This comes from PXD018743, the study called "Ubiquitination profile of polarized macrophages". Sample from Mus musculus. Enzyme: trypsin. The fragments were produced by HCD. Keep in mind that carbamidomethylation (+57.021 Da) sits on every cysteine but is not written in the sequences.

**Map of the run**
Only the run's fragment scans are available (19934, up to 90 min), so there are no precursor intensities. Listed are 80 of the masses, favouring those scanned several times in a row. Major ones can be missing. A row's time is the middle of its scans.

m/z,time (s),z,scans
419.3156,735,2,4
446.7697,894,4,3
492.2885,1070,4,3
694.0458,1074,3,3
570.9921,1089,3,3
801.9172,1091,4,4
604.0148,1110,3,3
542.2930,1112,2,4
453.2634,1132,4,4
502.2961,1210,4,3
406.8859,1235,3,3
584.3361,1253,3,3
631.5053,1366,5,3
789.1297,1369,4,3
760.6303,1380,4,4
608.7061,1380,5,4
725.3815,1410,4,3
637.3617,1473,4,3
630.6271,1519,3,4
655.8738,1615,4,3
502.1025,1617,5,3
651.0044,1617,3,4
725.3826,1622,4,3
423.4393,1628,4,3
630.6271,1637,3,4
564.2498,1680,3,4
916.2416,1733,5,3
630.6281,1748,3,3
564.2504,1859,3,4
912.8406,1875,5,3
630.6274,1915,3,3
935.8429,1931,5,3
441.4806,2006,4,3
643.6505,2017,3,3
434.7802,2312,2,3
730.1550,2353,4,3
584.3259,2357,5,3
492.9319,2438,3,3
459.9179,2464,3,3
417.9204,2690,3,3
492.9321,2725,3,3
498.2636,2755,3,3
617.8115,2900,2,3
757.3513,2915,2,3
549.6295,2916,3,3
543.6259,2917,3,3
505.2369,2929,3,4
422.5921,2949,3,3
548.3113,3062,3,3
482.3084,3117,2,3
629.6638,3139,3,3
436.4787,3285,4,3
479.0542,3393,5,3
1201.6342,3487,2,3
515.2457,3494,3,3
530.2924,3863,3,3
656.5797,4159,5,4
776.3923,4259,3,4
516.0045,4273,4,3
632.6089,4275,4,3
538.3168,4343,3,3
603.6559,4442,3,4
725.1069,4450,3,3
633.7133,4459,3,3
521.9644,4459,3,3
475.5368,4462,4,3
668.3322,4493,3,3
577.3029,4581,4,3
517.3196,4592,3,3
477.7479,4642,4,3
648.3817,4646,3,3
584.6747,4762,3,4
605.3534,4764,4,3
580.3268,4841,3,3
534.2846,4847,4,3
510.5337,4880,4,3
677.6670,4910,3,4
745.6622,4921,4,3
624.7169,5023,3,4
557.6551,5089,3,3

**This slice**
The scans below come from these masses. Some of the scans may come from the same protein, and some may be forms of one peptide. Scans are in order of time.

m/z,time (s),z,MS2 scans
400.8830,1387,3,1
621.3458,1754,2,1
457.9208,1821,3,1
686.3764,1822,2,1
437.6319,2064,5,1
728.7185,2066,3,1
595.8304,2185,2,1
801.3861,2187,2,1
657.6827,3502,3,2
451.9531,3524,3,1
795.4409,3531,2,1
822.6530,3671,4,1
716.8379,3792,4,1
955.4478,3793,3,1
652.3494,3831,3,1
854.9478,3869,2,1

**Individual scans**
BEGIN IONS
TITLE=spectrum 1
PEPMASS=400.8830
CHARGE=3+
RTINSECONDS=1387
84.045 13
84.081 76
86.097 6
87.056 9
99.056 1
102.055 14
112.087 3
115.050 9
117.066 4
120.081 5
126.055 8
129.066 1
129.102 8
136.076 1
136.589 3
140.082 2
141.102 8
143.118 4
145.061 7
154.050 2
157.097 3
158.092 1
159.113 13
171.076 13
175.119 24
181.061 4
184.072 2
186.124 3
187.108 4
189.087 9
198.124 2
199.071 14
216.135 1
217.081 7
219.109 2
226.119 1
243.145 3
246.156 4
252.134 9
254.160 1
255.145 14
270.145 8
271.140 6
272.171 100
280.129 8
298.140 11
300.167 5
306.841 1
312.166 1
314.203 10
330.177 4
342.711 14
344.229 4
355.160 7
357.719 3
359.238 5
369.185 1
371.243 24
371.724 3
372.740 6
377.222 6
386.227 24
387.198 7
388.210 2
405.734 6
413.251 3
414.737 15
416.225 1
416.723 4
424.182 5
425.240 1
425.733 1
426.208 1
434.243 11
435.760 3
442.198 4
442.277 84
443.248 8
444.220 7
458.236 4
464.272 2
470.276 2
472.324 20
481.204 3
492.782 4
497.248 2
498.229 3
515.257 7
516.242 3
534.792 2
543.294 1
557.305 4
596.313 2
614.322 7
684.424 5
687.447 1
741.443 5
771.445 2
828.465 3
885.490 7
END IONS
Possible sequences: {"ESVGSGK(+114.04)AVPR": "99%"}
From: Aldo-keto reductase family 1 member A1 (Akr1a1, Q9JII6)
Ion assignments:
  84.045 E-H2O immonium
  102.055 a1
  112.087 R-NH3 immonium
  117.066 internal GS-CO
  129.102 internal VG-CO
  136.589 y2++
  145.061 internal GS
  157.097 internal VG
  158.092 y1-NH3
  159.113 internal SV-CO
  175.119 y1
  186.124 y3++
  187.108 internal SV
  189.087 a2
  199.071 b2-H2O
  217.081 b2
  254.160 y2-H2O
  255.145 y2-NH3
  272.171 y2
  298.140 b3-H2O
  300.167 internal GK(+114.04)
  342.711 y5++
  355.160 b4-H2O
  369.185 internal SGK(+114.04)-H2O
  371.243 y3
  387.198 internal SGK(+114.04)
  405.734 y7-H2O++
  413.251 internal K(+114.04)AV
  414.737 y7++
  434.243 y8-H2O++
  442.198 b5-H2O
  442.277 y4
  443.248 y8++
  444.220 internal GSGK(+114.04)
  458.236 internal SGK(+114.04)A
  492.782 y9++
  741.443 y6
  828.465 y7
  885.490 y8

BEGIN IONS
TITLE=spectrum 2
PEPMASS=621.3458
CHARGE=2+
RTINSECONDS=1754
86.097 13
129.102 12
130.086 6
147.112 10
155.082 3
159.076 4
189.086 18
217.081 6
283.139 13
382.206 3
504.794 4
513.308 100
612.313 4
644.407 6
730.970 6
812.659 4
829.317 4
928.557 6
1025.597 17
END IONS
Possible sequences: {"SEPGQVK(+114.04)AAIK": "90%"}
From: Aldo-keto reductase family 1 member A1 (Akr1a1, Q9JII6)
Ion assignments:
  86.097 L/I immonium
  129.102 y1-H2O
  130.086 y1-NH3
  147.112 y1
  155.082 internal PG
  189.086 a2
  217.081 b2
  283.139 internal PGQ
  382.206 internal PGQV
  504.794 y9-NH3++
  513.308 y9++
  644.407 y5
  928.557 y8

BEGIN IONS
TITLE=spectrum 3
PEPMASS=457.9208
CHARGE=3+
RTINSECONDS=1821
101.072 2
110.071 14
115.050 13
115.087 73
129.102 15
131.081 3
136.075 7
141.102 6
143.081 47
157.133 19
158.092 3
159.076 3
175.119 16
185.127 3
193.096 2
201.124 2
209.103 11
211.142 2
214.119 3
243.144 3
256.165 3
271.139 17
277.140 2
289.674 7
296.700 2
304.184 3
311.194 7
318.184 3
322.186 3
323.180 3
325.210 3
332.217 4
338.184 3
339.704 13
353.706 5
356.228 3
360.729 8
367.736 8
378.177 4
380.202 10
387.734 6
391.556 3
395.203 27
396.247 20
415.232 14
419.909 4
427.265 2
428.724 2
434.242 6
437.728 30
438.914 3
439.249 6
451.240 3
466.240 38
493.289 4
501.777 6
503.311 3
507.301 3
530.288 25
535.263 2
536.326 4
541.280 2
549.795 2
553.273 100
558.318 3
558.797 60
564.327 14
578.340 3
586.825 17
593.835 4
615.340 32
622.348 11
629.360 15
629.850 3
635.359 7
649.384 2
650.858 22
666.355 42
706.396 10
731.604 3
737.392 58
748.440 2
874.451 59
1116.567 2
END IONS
Possible sequences: {"AAIK(+114.04)HALSAGYR": "99%"}
From: Aldo-keto reductase family 1 member A1 (Akr1a1, Q9JII6)
Ion assignments:
  110.071 H immonium
  115.087 a2
  131.081 internal SA-CO
  136.075 Y immonium
  143.081 b2
  157.133 internal AI-CO
  158.092 y1-NH3
  159.076 internal SA
  175.119 y1
  185.127 internal AI
  201.124 internal LS
  209.103 internal HA
  256.165 b3
  277.140 y5++
  318.184 b5++
  322.186 internal HAL
  338.184 y2
  353.706 b6++
  356.228 internal IK(+114.04)
  378.177 y3-NH3
  380.202 internal K(+114.04)H
  395.203 y3
  427.265 internal AIK(+114.04)
  428.724 y8-H2O++
  434.242 y11+++
  437.728 y8++
  451.240 internal K(+114.04)HA
  466.240 y4
  493.289 internal IK(+114.04)H
  535.263 y5-H2O
  549.795 y9-H2O++
  553.273 y5
  558.797 y9++
  564.327 internal AIK(+114.04)H
  615.340 y10++
  635.359 b5
  650.858 y11++
  666.355 y6
  706.396 b6
  737.392 y7
  874.451 y8

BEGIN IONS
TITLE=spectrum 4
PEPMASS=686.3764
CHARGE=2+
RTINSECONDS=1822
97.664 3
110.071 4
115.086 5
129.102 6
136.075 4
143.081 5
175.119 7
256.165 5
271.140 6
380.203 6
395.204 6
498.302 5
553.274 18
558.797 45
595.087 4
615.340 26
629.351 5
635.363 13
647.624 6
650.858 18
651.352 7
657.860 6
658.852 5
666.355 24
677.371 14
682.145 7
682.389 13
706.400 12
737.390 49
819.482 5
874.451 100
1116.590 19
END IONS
The same neutral mass as scan 3, at another charge and at about the same time. Recurring here: scan 3's y3, y5, y6, y7, y8, y9++, y10++ and y11++.
Possible sequences: {"AAIK(+114.04)HALSAGYR": "99%"}
From: Aldo-keto reductase family 1 member A1 (Akr1a1, Q9JII6)
Ion assignments:
  110.071 H immonium
  115.086 a2
  136.075 Y immonium
  143.081 b2
  175.119 y1
  256.165 b3
  380.203 internal K(+114.04)H
  395.204 y3
  498.302 b4
  553.274 y5
  558.797 y9++
  615.340 y10++
  635.363 b5
  650.858 y11++
  666.355 y6
  677.371 precursor-H2O++
  706.400 b6
  737.390 y7
  819.482 b7
  874.451 y8
  1116.590 y9

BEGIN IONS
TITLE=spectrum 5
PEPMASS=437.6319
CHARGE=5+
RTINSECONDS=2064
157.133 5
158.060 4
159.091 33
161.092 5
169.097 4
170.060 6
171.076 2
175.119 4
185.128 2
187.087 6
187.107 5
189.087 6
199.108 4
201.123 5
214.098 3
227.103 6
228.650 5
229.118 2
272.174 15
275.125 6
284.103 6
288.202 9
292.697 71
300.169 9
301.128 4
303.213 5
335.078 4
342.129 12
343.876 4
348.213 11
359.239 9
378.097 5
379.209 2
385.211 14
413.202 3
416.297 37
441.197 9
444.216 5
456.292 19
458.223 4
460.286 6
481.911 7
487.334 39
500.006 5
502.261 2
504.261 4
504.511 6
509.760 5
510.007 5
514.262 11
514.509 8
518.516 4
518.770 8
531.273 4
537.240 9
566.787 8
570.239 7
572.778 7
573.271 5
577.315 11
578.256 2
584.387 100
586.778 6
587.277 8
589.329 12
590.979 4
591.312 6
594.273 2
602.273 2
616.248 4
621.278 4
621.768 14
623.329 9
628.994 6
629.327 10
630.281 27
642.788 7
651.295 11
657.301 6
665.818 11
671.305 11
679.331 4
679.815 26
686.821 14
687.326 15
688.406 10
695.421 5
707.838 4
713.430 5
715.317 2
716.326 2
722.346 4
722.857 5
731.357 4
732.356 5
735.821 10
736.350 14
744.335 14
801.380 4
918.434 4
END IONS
Possible sequences: {"LWNTK(+114.04)HHPEDVEPALRK": "99%"}
From: Aldo-keto reductase family 1 member A1 (Akr1a1, Q9JII6)
Ion assignments:
  157.133 internal AL-CO
  159.091 W immonium
  169.097 internal PA
  185.128 internal AL
  199.108 internal PE-CO
  201.123 internal VE-CO
  227.103 internal PE
  229.118 internal VE
  272.174 a2
  275.125 internal HH
  292.697 y5++
  300.169 b2
  301.128 internal WN
  303.213 y2
  342.129 internal PED
  348.213 y6-H2O++
  385.211 y10+++
  416.297 y3
  441.197 internal PEDV
  487.334 y4
  570.239 internal PEDVE
  577.315 y10++
  584.387 y5
  590.979 y14+++
  591.312 y14+++ isotope
  628.994 y15+++
  629.327 y15+++ isotope
  686.821 b10++
  687.326 b10++ isotope
  695.421 y6-H2O
  713.430 y6
  736.350 b11++

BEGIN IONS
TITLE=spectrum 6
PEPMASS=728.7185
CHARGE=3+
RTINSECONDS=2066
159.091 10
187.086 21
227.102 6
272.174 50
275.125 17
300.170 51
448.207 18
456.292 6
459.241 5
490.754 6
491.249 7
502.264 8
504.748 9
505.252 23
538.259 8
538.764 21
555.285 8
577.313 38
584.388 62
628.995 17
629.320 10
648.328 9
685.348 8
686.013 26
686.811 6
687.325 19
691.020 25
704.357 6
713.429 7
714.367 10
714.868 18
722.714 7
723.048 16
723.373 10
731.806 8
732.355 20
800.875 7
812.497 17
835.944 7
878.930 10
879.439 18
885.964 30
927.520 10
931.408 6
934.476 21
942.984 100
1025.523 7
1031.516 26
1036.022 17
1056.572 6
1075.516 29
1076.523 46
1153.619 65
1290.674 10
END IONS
The same neutral mass as scan 5, at another charge and at about the same time. Recurring here: that scan's b2, b10++, y5, y6, y10++ and y15+++.
Possible sequences: {"LWNTK(+114.04)HHPEDVEPALRK": "99%"}
From: Aldo-keto reductase family 1 member A1 (Akr1a1, Q9JII6)
Ion assignments:
  159.091 W immonium
  227.102 internal PE
  272.174 a2
  275.125 internal HH
  300.170 b2
  577.313 y10++
  584.388 y5
  628.995 y15+++
  686.811 b10++
  691.020 y16+++
  713.429 y6
  714.367 y12++
  722.714 precursor-H2O+++
  723.048 precursor-NH3+++
  800.875 b12++
  812.497 y7
  885.964 y14++
  927.520 y8
  934.476 y15-NH3++
  942.984 y15++
  1031.516 b7
  1036.022 y16++
  1056.572 y9
  1153.619 y10
  1290.674 y11

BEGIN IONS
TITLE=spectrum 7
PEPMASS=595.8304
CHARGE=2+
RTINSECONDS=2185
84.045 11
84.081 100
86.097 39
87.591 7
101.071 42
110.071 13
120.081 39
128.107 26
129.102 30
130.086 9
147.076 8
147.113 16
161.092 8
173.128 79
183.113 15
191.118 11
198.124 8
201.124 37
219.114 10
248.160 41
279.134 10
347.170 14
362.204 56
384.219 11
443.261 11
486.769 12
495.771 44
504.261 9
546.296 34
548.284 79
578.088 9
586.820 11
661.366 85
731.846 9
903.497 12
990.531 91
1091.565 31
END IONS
Possible sequences: {"VTSK(+114.04)LWNTK": "99%"}
From: Aldo-keto reductase family 1 member A1 (Akr1a1, Q9JII6)
Ion assignments:
  84.081 K-NH3 immonium
  86.097 L/I immonium
  129.102 y1-H2O
  130.086 y1-NH3
  147.113 y1
  173.128 a2
  183.113 b2-H2O
  201.124 b2
  248.160 y2
  362.204 y3
  443.261 internal SK(+114.04)L
  486.769 y7-H2O++
  495.771 y7++
  546.296 y8++
  548.284 y4
  586.820 precursor-H2O++
  661.366 y5
  903.497 y6
  990.531 y7

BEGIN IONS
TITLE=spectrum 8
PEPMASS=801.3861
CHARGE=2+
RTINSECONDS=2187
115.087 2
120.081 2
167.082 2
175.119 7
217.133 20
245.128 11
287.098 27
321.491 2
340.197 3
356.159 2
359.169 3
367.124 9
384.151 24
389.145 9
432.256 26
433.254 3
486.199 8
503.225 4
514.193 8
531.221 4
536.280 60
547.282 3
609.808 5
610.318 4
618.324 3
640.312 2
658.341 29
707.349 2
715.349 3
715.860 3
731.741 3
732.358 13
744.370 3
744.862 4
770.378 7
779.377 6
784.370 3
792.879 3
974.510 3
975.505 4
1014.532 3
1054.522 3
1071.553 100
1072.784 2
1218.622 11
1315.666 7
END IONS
Possible sequences: {"GDNPFPK(+114.04)NADGTVR": "99%"}
From: Aldo-keto reductase family 1 member A1 (Akr1a1, Q9JII6)
Ion assignments:
  120.081 F immonium
  175.119 y1
  217.133 internal PF-CO
  245.128 internal PF
  287.098 b3
  340.197 internal PK(+114.04)
  356.159 a4
  359.169 internal NPF
  367.124 b4-NH3
  384.151 b4
  432.256 y4
  503.225 a5
  514.193 b5-NH3
  531.221 b5
  536.280 y9++
  547.282 y5
  609.808 y10++
  618.324 y6
  658.341 y11++
  732.358 y7
  792.879 precursor-NH3++
  974.510 y8
  975.505 y8 isotope
  1054.522 y9-NH3
  1071.553 y9
  1218.622 y10
  1315.666 y11

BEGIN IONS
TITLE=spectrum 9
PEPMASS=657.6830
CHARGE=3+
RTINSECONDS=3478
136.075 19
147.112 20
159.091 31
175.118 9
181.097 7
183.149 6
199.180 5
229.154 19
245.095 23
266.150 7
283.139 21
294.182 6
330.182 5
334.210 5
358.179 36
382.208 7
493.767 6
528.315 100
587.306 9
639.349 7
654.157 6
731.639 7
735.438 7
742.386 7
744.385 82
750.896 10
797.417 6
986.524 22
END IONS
Possible sequences: {"M(+15.99)PLIGLGTWK(+114.04)SEPGQVK": "90%"}
From: Aldo-keto reductase family 1 member A1 (Akr1a1, Q9JII6)
Ion assignments:
  147.112 y1
  159.091 W immonium
  181.097 b2-CH4SO
  229.154 y2-NH3
  245.095 b2
  283.139 internal PGQ
  294.182 b3-CH4SO
  330.182 a3
  358.179 b3
  382.208 internal PGQV
  493.767 y8++
  528.315 y5
  639.349 y6-H2O
  735.438 b8-CH4SO
  742.386 y13-NH3++
  744.385 y7
  750.896 y13++
  986.524 y8

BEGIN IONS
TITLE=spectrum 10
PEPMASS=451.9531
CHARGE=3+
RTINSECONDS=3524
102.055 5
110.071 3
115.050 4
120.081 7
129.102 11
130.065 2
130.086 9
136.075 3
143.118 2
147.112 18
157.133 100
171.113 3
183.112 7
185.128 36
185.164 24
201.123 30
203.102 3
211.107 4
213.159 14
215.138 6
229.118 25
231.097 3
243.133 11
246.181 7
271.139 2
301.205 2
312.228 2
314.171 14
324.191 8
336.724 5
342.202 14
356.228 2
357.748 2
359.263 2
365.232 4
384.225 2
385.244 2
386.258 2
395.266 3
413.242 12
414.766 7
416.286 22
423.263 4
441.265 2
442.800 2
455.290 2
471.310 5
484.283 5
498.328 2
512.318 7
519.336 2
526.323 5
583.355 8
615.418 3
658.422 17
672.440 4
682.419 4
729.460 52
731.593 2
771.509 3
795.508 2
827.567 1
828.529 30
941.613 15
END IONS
Possible sequences: {"ALEVLVAK(+114.04)GLVK": "99%"}
From: Aldo-keto reductase family 1 member A1 (Akr1a1, Q9JII6)
Ion assignments:
  102.055 E immonium
  129.102 y1-H2O
  130.086 y1-NH3
  143.118 internal VA-CO
  147.112 y1
  157.133 a2
  171.113 internal VA
  185.128 b2
  185.164 internal VL-CO
  201.123 internal EV-CO
  211.107 internal EV-H2O
  213.159 internal VL
  215.138 internal LE-CO
  229.118 internal EV
  243.133 internal LE
  246.181 y2
  312.228 internal VLV
  314.171 b3
  324.191 internal LEV-H2O
  342.202 internal LEV
  359.263 y3
  365.232 y6++
  385.244 a4
  413.242 b4
  414.766 y7++
  416.286 y4
  471.310 y8++
  498.328 a5
  512.318 internal K(+114.04)GLV
  526.323 b5
  658.422 y5
  729.460 y6
  828.529 y7
  941.613 y8

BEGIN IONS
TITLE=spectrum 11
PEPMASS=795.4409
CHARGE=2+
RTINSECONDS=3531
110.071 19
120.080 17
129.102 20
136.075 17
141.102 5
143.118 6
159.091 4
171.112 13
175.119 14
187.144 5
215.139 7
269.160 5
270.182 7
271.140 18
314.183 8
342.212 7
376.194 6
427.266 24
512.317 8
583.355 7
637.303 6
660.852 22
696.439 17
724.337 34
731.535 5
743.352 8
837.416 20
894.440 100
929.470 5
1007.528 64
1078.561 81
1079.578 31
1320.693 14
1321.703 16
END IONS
Possible sequences: {"GLVK(+114.04)ALGLSNFNSR": "99%"}
From: Aldo-keto reductase family 1 member A1 (Akr1a1, Q9JII6)
Ion assignments:
  120.080 F immonium
  143.118 a2
  171.112 b2
  175.119 y1
  270.182 b3
  314.183 internal K(+114.04)A
  342.212 internal VK(+114.04)
  376.194 y3
  427.266 internal K(+114.04)AL
  512.317 b4
  583.355 b5
  637.303 y5
  660.852 y11++
  696.439 b6
  724.337 y6
  837.416 y7
  894.440 y8
  1007.528 y9
  1078.561 y10
  1320.693 y11
  1321.703 y11 isotope

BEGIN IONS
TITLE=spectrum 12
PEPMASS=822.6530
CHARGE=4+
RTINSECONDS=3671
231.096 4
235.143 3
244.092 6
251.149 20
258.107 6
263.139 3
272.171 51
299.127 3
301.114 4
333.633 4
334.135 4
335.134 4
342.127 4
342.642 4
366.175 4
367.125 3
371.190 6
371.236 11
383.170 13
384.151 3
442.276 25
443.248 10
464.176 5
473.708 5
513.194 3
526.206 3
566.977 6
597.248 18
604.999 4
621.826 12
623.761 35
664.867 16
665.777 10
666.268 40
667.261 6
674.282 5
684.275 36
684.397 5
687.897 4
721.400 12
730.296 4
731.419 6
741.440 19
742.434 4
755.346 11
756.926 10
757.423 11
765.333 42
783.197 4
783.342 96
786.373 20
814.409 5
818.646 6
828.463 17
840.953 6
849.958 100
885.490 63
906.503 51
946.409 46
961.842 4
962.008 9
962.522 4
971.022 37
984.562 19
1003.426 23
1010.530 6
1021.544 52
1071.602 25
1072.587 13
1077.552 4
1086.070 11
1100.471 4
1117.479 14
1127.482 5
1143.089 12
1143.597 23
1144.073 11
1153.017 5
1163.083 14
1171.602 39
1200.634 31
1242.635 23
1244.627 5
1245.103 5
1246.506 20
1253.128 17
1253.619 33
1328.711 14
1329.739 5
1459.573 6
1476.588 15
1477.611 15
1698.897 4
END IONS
Relative to scan 1, this peptide measures about 2086.96 Da heavier. Shared peaks include that scan's y2, y3, y4, y6, y7, y8 and y8++.
Possible sequences: {"HIDCASVYGNETEIGEALKESVGSGK(+114.04)AVPR": "99%"}
From: Aldo-keto reductase family 1 member A1 (Akr1a1, Q9JII6)
Ion assignments:
  231.096 internal ET
  235.143 internal VY-CO
  244.092 internal NE
  251.149 b2
  258.107 internal GEA
  263.139 internal VY
  272.171 y2
  299.127 b5++
  301.114 internal GNE
  333.633 b6-H2O++
  335.134 internal YGN
  342.642 b6++
  366.175 b3
  371.190 internal IGEA
  371.236 y3
  383.170 b7-H2O++
  442.276 y4
  443.248 y8++
  464.176 internal YGNE
  473.708 b8++
  526.206 b4
  566.977 y16+++
  597.248 b5
  623.761 b11++
  664.867 y12++
  665.777 b12-NH3++
  666.268 b6-H2O
  674.282 b12++
  684.275 b6
  721.400 y13++
  730.296 b13-NH3++
  741.440 y6
  755.346 a7
  756.926 y14++
  757.423 y14++ isotope
  765.333 b7-H2O
  783.342 b7
  828.463 y7
  840.953 y16-H2O++
  849.958 y16++
  885.490 y8
  906.503 y17++
  946.409 b8
  962.008 y18-H2O++
  962.522 y18-NH3++
  971.022 y18++
  984.562 y9
  1003.426 b9
  1021.544 y19++
  1071.602 y10
  1077.552 y20-NH3++
  1086.070 y20++
  1117.479 b10
  1143.089 y21++
  1143.597 y21++ isotope
  1163.083 y22-NH3++
  1171.602 y22++
  1200.634 y11
  1244.627 y23-NH3++
  1246.506 b11
  1253.128 y23++
  1253.619 y23++ isotope
  1328.711 y12
  1459.573 b13-NH3
  1476.588 b13
  1698.897 y16

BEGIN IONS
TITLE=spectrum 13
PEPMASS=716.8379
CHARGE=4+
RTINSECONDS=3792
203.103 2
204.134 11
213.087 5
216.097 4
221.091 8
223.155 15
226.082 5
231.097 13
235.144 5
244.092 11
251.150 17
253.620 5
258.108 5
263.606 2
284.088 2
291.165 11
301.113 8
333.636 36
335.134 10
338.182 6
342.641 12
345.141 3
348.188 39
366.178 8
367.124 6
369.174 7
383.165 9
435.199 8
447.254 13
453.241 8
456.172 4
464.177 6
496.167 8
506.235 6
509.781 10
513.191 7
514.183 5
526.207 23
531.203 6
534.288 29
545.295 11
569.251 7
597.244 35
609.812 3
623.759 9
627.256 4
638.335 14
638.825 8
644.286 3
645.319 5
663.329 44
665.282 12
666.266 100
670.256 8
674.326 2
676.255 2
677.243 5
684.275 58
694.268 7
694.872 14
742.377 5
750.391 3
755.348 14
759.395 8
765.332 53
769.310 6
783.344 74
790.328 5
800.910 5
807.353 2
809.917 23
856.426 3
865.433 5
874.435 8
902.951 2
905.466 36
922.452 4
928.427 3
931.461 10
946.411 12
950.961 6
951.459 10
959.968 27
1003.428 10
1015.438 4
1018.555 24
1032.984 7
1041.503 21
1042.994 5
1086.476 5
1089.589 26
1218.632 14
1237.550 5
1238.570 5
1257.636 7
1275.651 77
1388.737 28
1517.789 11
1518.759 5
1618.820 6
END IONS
Relative to scan 12, the neutral mass is about 423.26 Da lighter. The peaks in common include scan 12's b4, b5, b6, b6++, b7, b8, b9 and b11++. Shifted by that mass, divided by the ion's charge: scan 12's y12 to 905.466 (y8 here), y12++ to 453.241 (y8++ here), y13++ to 509.781 (y9++ here), y14++ to 545.295 (y10++ here), y16 to 1275.651 (y12 here).
Possible sequences: {"HIDCASVYGNETEIGEALK(+114.04)ESVGSGK": "99%"}
From: Aldo-keto reductase family 1 member A1 (Akr1a1, Q9JII6)
Ion assignments:
  203.103 internal ET-CO
  204.134 y2
  213.087 internal ET-H2O
  216.097 internal NE-CO
  221.091 internal YG
  223.155 a2
  226.082 internal NE-H2O
  231.097 internal ET
  244.092 internal NE
  251.150 b2
  258.108 internal GEA
  263.606 b4++
  291.165 y3
  301.113 internal GNE
  333.636 b6-H2O++
  335.134 internal YGN
  338.182 a3
  342.641 b6++
  345.141 internal NET
  348.188 y4
  366.178 b3
  447.254 y5
  453.241 y8++
  464.177 internal YGNE
  509.781 y9++
  526.207 b4
  534.288 y6
  545.295 y10++
  569.251 a5
  597.244 b5
  609.812 y11++
  623.759 b11++
  638.335 y12++
  645.319 y7-H2O
  663.329 y7
  665.282 b12-H2O++
  666.266 b6-H2O
  684.275 b6
  694.872 y13++
  750.391 y14-H2O++
  755.348 a7
  759.395 y14++
  765.332 b7-H2O
  783.344 b7
  800.910 y15-H2O++
  809.917 y15++
  865.433 y16-H2O++
  874.435 y16++
  905.466 y8
  922.452 y17-H2O++
  931.461 y17++
  946.411 b8
  950.961 y18-H2O++
  951.459 y18-NH3++
  959.968 y18++
  1003.428 b9
  1018.555 y9
  1032.984 y19-NH3++
  1041.503 y19++
  1089.589 y10
  1218.632 y11
  1257.636 y12-H2O
  1275.651 y12
  1388.737 y13
  1517.789 y14
  1618.820 y15

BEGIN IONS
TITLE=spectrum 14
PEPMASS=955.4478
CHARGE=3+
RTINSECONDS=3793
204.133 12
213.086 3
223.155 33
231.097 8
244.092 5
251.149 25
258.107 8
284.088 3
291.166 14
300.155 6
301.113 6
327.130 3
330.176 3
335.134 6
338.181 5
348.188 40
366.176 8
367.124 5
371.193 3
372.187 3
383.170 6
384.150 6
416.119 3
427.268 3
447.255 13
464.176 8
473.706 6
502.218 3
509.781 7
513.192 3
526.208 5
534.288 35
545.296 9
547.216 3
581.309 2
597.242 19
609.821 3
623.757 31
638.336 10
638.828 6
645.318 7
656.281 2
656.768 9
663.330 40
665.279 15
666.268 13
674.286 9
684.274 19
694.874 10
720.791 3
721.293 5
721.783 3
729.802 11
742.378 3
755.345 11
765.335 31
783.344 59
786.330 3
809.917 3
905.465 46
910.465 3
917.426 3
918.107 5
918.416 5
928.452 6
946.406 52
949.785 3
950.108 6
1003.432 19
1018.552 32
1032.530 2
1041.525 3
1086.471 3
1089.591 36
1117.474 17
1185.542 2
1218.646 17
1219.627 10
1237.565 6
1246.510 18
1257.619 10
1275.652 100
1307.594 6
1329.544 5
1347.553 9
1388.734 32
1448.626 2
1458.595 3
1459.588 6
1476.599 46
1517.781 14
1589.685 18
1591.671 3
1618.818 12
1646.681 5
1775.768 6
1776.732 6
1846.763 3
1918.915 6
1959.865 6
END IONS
Same neutral mass as scan 13, at another charge and at about the same time. Shared peaks include that scan's y11++, y12, y12++, y13, y13++, y14, y15 and y15++.
Possible sequences: {"HIDCASVYGNETEIGEALK(+114.04)ESVGSGK": "99%"}
From: Aldo-keto reductase family 1 member A1 (Akr1a1, Q9JII6)
Ion assignments:
  204.133 y2
  213.086 internal ET-H2O
  223.155 a2
  231.097 internal ET
  244.092 internal NE
  251.149 b2
  258.107 internal GEA
  291.166 y3
  300.155 internal EIG
  301.113 internal GNE
  330.176 y4-H2O
  335.134 internal YGN
  338.181 a3
  348.188 y4
  366.176 b3
  371.193 internal IGEA
  372.187 internal K(+114.04)E
  383.170 b7-H2O++
  427.268 internal ALK(+114.04)
  447.255 y5
  464.176 internal YGNE
  473.706 b8++
  502.218 b9++
  509.781 y9++
  526.208 b4
  534.288 y6
  545.296 y10++
  597.242 b5
  609.821 y11++
  623.757 b11++
  638.336 y12++
  645.318 y7-H2O
  656.281 a6
  663.330 y7
  665.279 b12-H2O++
  666.268 b6-H2O
  674.286 b12++
  684.274 b6
  694.874 y13++
  729.802 b13-H2O++
  755.345 a7
  765.335 b7-H2O
  783.344 b7
  786.330 b14-H2O++
  809.917 y15++
  905.465 y8
  918.416 a8
  946.406 b8
  949.785 precursor-NH3+++
  1003.432 b9
  1018.552 y9
  1089.591 y10
  1117.474 b10
  1218.646 y11
  1246.510 b11
  1257.619 y12-H2O
  1275.652 y12
  1307.594 y24++
  1329.544 b12-H2O
  1347.553 b12
  1388.734 y13
  1458.595 b13-H2O
  1459.588 b13-NH3
  1476.599 b13
  1517.781 y14
  1589.685 b14
  1618.818 y15
  1646.681 b15
  1775.768 b16
  1846.763 b17
  1918.915 y18
  1959.865 b18

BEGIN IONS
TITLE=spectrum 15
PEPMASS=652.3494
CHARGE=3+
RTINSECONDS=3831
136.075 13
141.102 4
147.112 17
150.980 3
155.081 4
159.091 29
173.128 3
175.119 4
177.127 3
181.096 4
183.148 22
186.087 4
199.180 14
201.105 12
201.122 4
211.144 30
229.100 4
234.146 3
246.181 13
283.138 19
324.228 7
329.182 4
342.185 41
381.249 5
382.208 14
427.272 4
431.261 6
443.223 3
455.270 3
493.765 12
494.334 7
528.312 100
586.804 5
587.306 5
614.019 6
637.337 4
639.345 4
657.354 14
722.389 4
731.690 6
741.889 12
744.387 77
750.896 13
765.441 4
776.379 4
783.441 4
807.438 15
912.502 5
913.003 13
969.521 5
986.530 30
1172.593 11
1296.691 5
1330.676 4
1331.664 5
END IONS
Against scan 9, this peptide measures about 16.00 Da lighter. Recurring here: that scan's y1, y5, y7, y8, y8++ and y13++. Shifted by that mass: that scan's b2 to 229.100, b3 to 342.185.
Possible sequences: {"MPLIGLGTWK(+114.04)SEPGQVK": "99%"}
From: Aldo-keto reductase family 1 member A1 (Akr1a1, Q9JII6)
Ion assignments:
  147.112 y1
  155.081 internal PG
  159.091 W immonium
  183.148 internal PL-CO
  186.087 internal GQ
  201.105 a2
  211.144 internal PL
  229.100 b2
  246.181 y2
  283.138 internal PGQ
  324.228 internal PLI
  329.182 y6++
  342.185 b3
  381.249 internal PLIG
  382.208 internal PGQV
  427.272 a4
  431.261 y4
  455.270 b4
  493.765 y8++
  494.334 internal PLIGL
  528.312 y5
  586.804 y9++
  587.306 y9++ isotope
  637.337 y10++
  639.345 y6-H2O
  657.354 y6
  722.389 y12++
  741.889 y13-H2O++
  744.387 y7
  750.896 y13++
  765.441 b8-H2O
  783.441 b8
  807.438 y14++
  912.502 y16++
  969.521 b9
  986.530 y8
  1172.593 y9
  1330.676 y11

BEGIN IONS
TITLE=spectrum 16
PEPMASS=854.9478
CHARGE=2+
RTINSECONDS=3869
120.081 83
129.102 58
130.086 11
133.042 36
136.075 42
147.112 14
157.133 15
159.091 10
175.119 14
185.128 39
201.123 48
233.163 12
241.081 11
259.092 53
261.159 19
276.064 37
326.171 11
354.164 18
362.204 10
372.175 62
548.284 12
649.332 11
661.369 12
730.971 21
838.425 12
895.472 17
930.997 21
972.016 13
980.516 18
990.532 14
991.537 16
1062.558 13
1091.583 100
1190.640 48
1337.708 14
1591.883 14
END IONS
Relative to scan 7, this peptide measures about 518.23 Da heavier. The peaks in common include scan 7's y1, y3, y4, y5 and y7.
Possible sequences: {"EELFVTSK(+114.04)LWNTK": "99%"}
From: Aldo-keto reductase family 1 member A1 (Akr1a1, Q9JII6)
Ion assignments:
  120.081 F immonium
  129.102 y1-H2O
  130.086 y1-NH3
  147.112 y1
  159.091 W immonium
  201.123 internal VT
  233.163 internal LF-CO
  241.081 b2-H2O
  259.092 b2
  261.159 internal LF
  354.164 b3-H2O
  362.204 y3
  372.175 b3
  548.284 y4
  661.369 y5
  990.532 y7
  991.537 y7 isotope
  1091.583 y8
  1190.640 y9
  1337.708 y10

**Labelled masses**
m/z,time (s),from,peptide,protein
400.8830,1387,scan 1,ESVGSGK(+114.04)AVPR,Akr1a1
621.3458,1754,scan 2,SEPGQVK(+114.04)AAIK,Akr1a1
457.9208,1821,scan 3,AAIK(+114.04)HALSAGYR,Akr1a1
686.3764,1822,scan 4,AAIK(+114.04)HALSAGYR,Akr1a1
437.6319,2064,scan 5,LWNTK(+114.04)HHPEDVEPALRK,Akr1a1
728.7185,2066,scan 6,LWNTK(+114.04)HHPEDVEPALRK,Akr1a1
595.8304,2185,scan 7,VTSK(+114.04)LWNTK,Akr1a1
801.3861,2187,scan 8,GDNPFPK(+114.04)NADGTVR,Akr1a1
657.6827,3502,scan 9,M(+15.99)PLIGLGTWK(+114.04)SEPGQVK,Akr1a1
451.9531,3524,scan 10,ALEVLVAK(+114.04)GLVK,Akr1a1
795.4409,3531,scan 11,GLVK(+114.04)ALGLSNFNSR,Akr1a1
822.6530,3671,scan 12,HIDCASVYGNETEIGEALKESVGSGK(+114.04)AVPR,Akr1a1
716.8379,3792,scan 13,HIDCASVYGNETEIGEALK(+114.04)ESVGSGK,Akr1a1
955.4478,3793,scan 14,HIDCASVYGNETEIGEALK(+114.04)ESVGSGK,Akr1a1
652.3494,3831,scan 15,MPLIGLGTWK(+114.04)SEPGQVK,Akr1a1
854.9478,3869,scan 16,EELFVTSK(+114.04)LWNTK,Akr1a1

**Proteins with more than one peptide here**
- Scans 1, 2, 3, 4, 5, 6, 7, 8, 9, 10, 11, 12, 13, 14, 15 and 16: 12 peptides of Aldo-keto reductase family 1 member A1 (Akr1a1, Q9JII6). These scans cover residues 14-97, 121-134 and 146-167 of its 325 residues.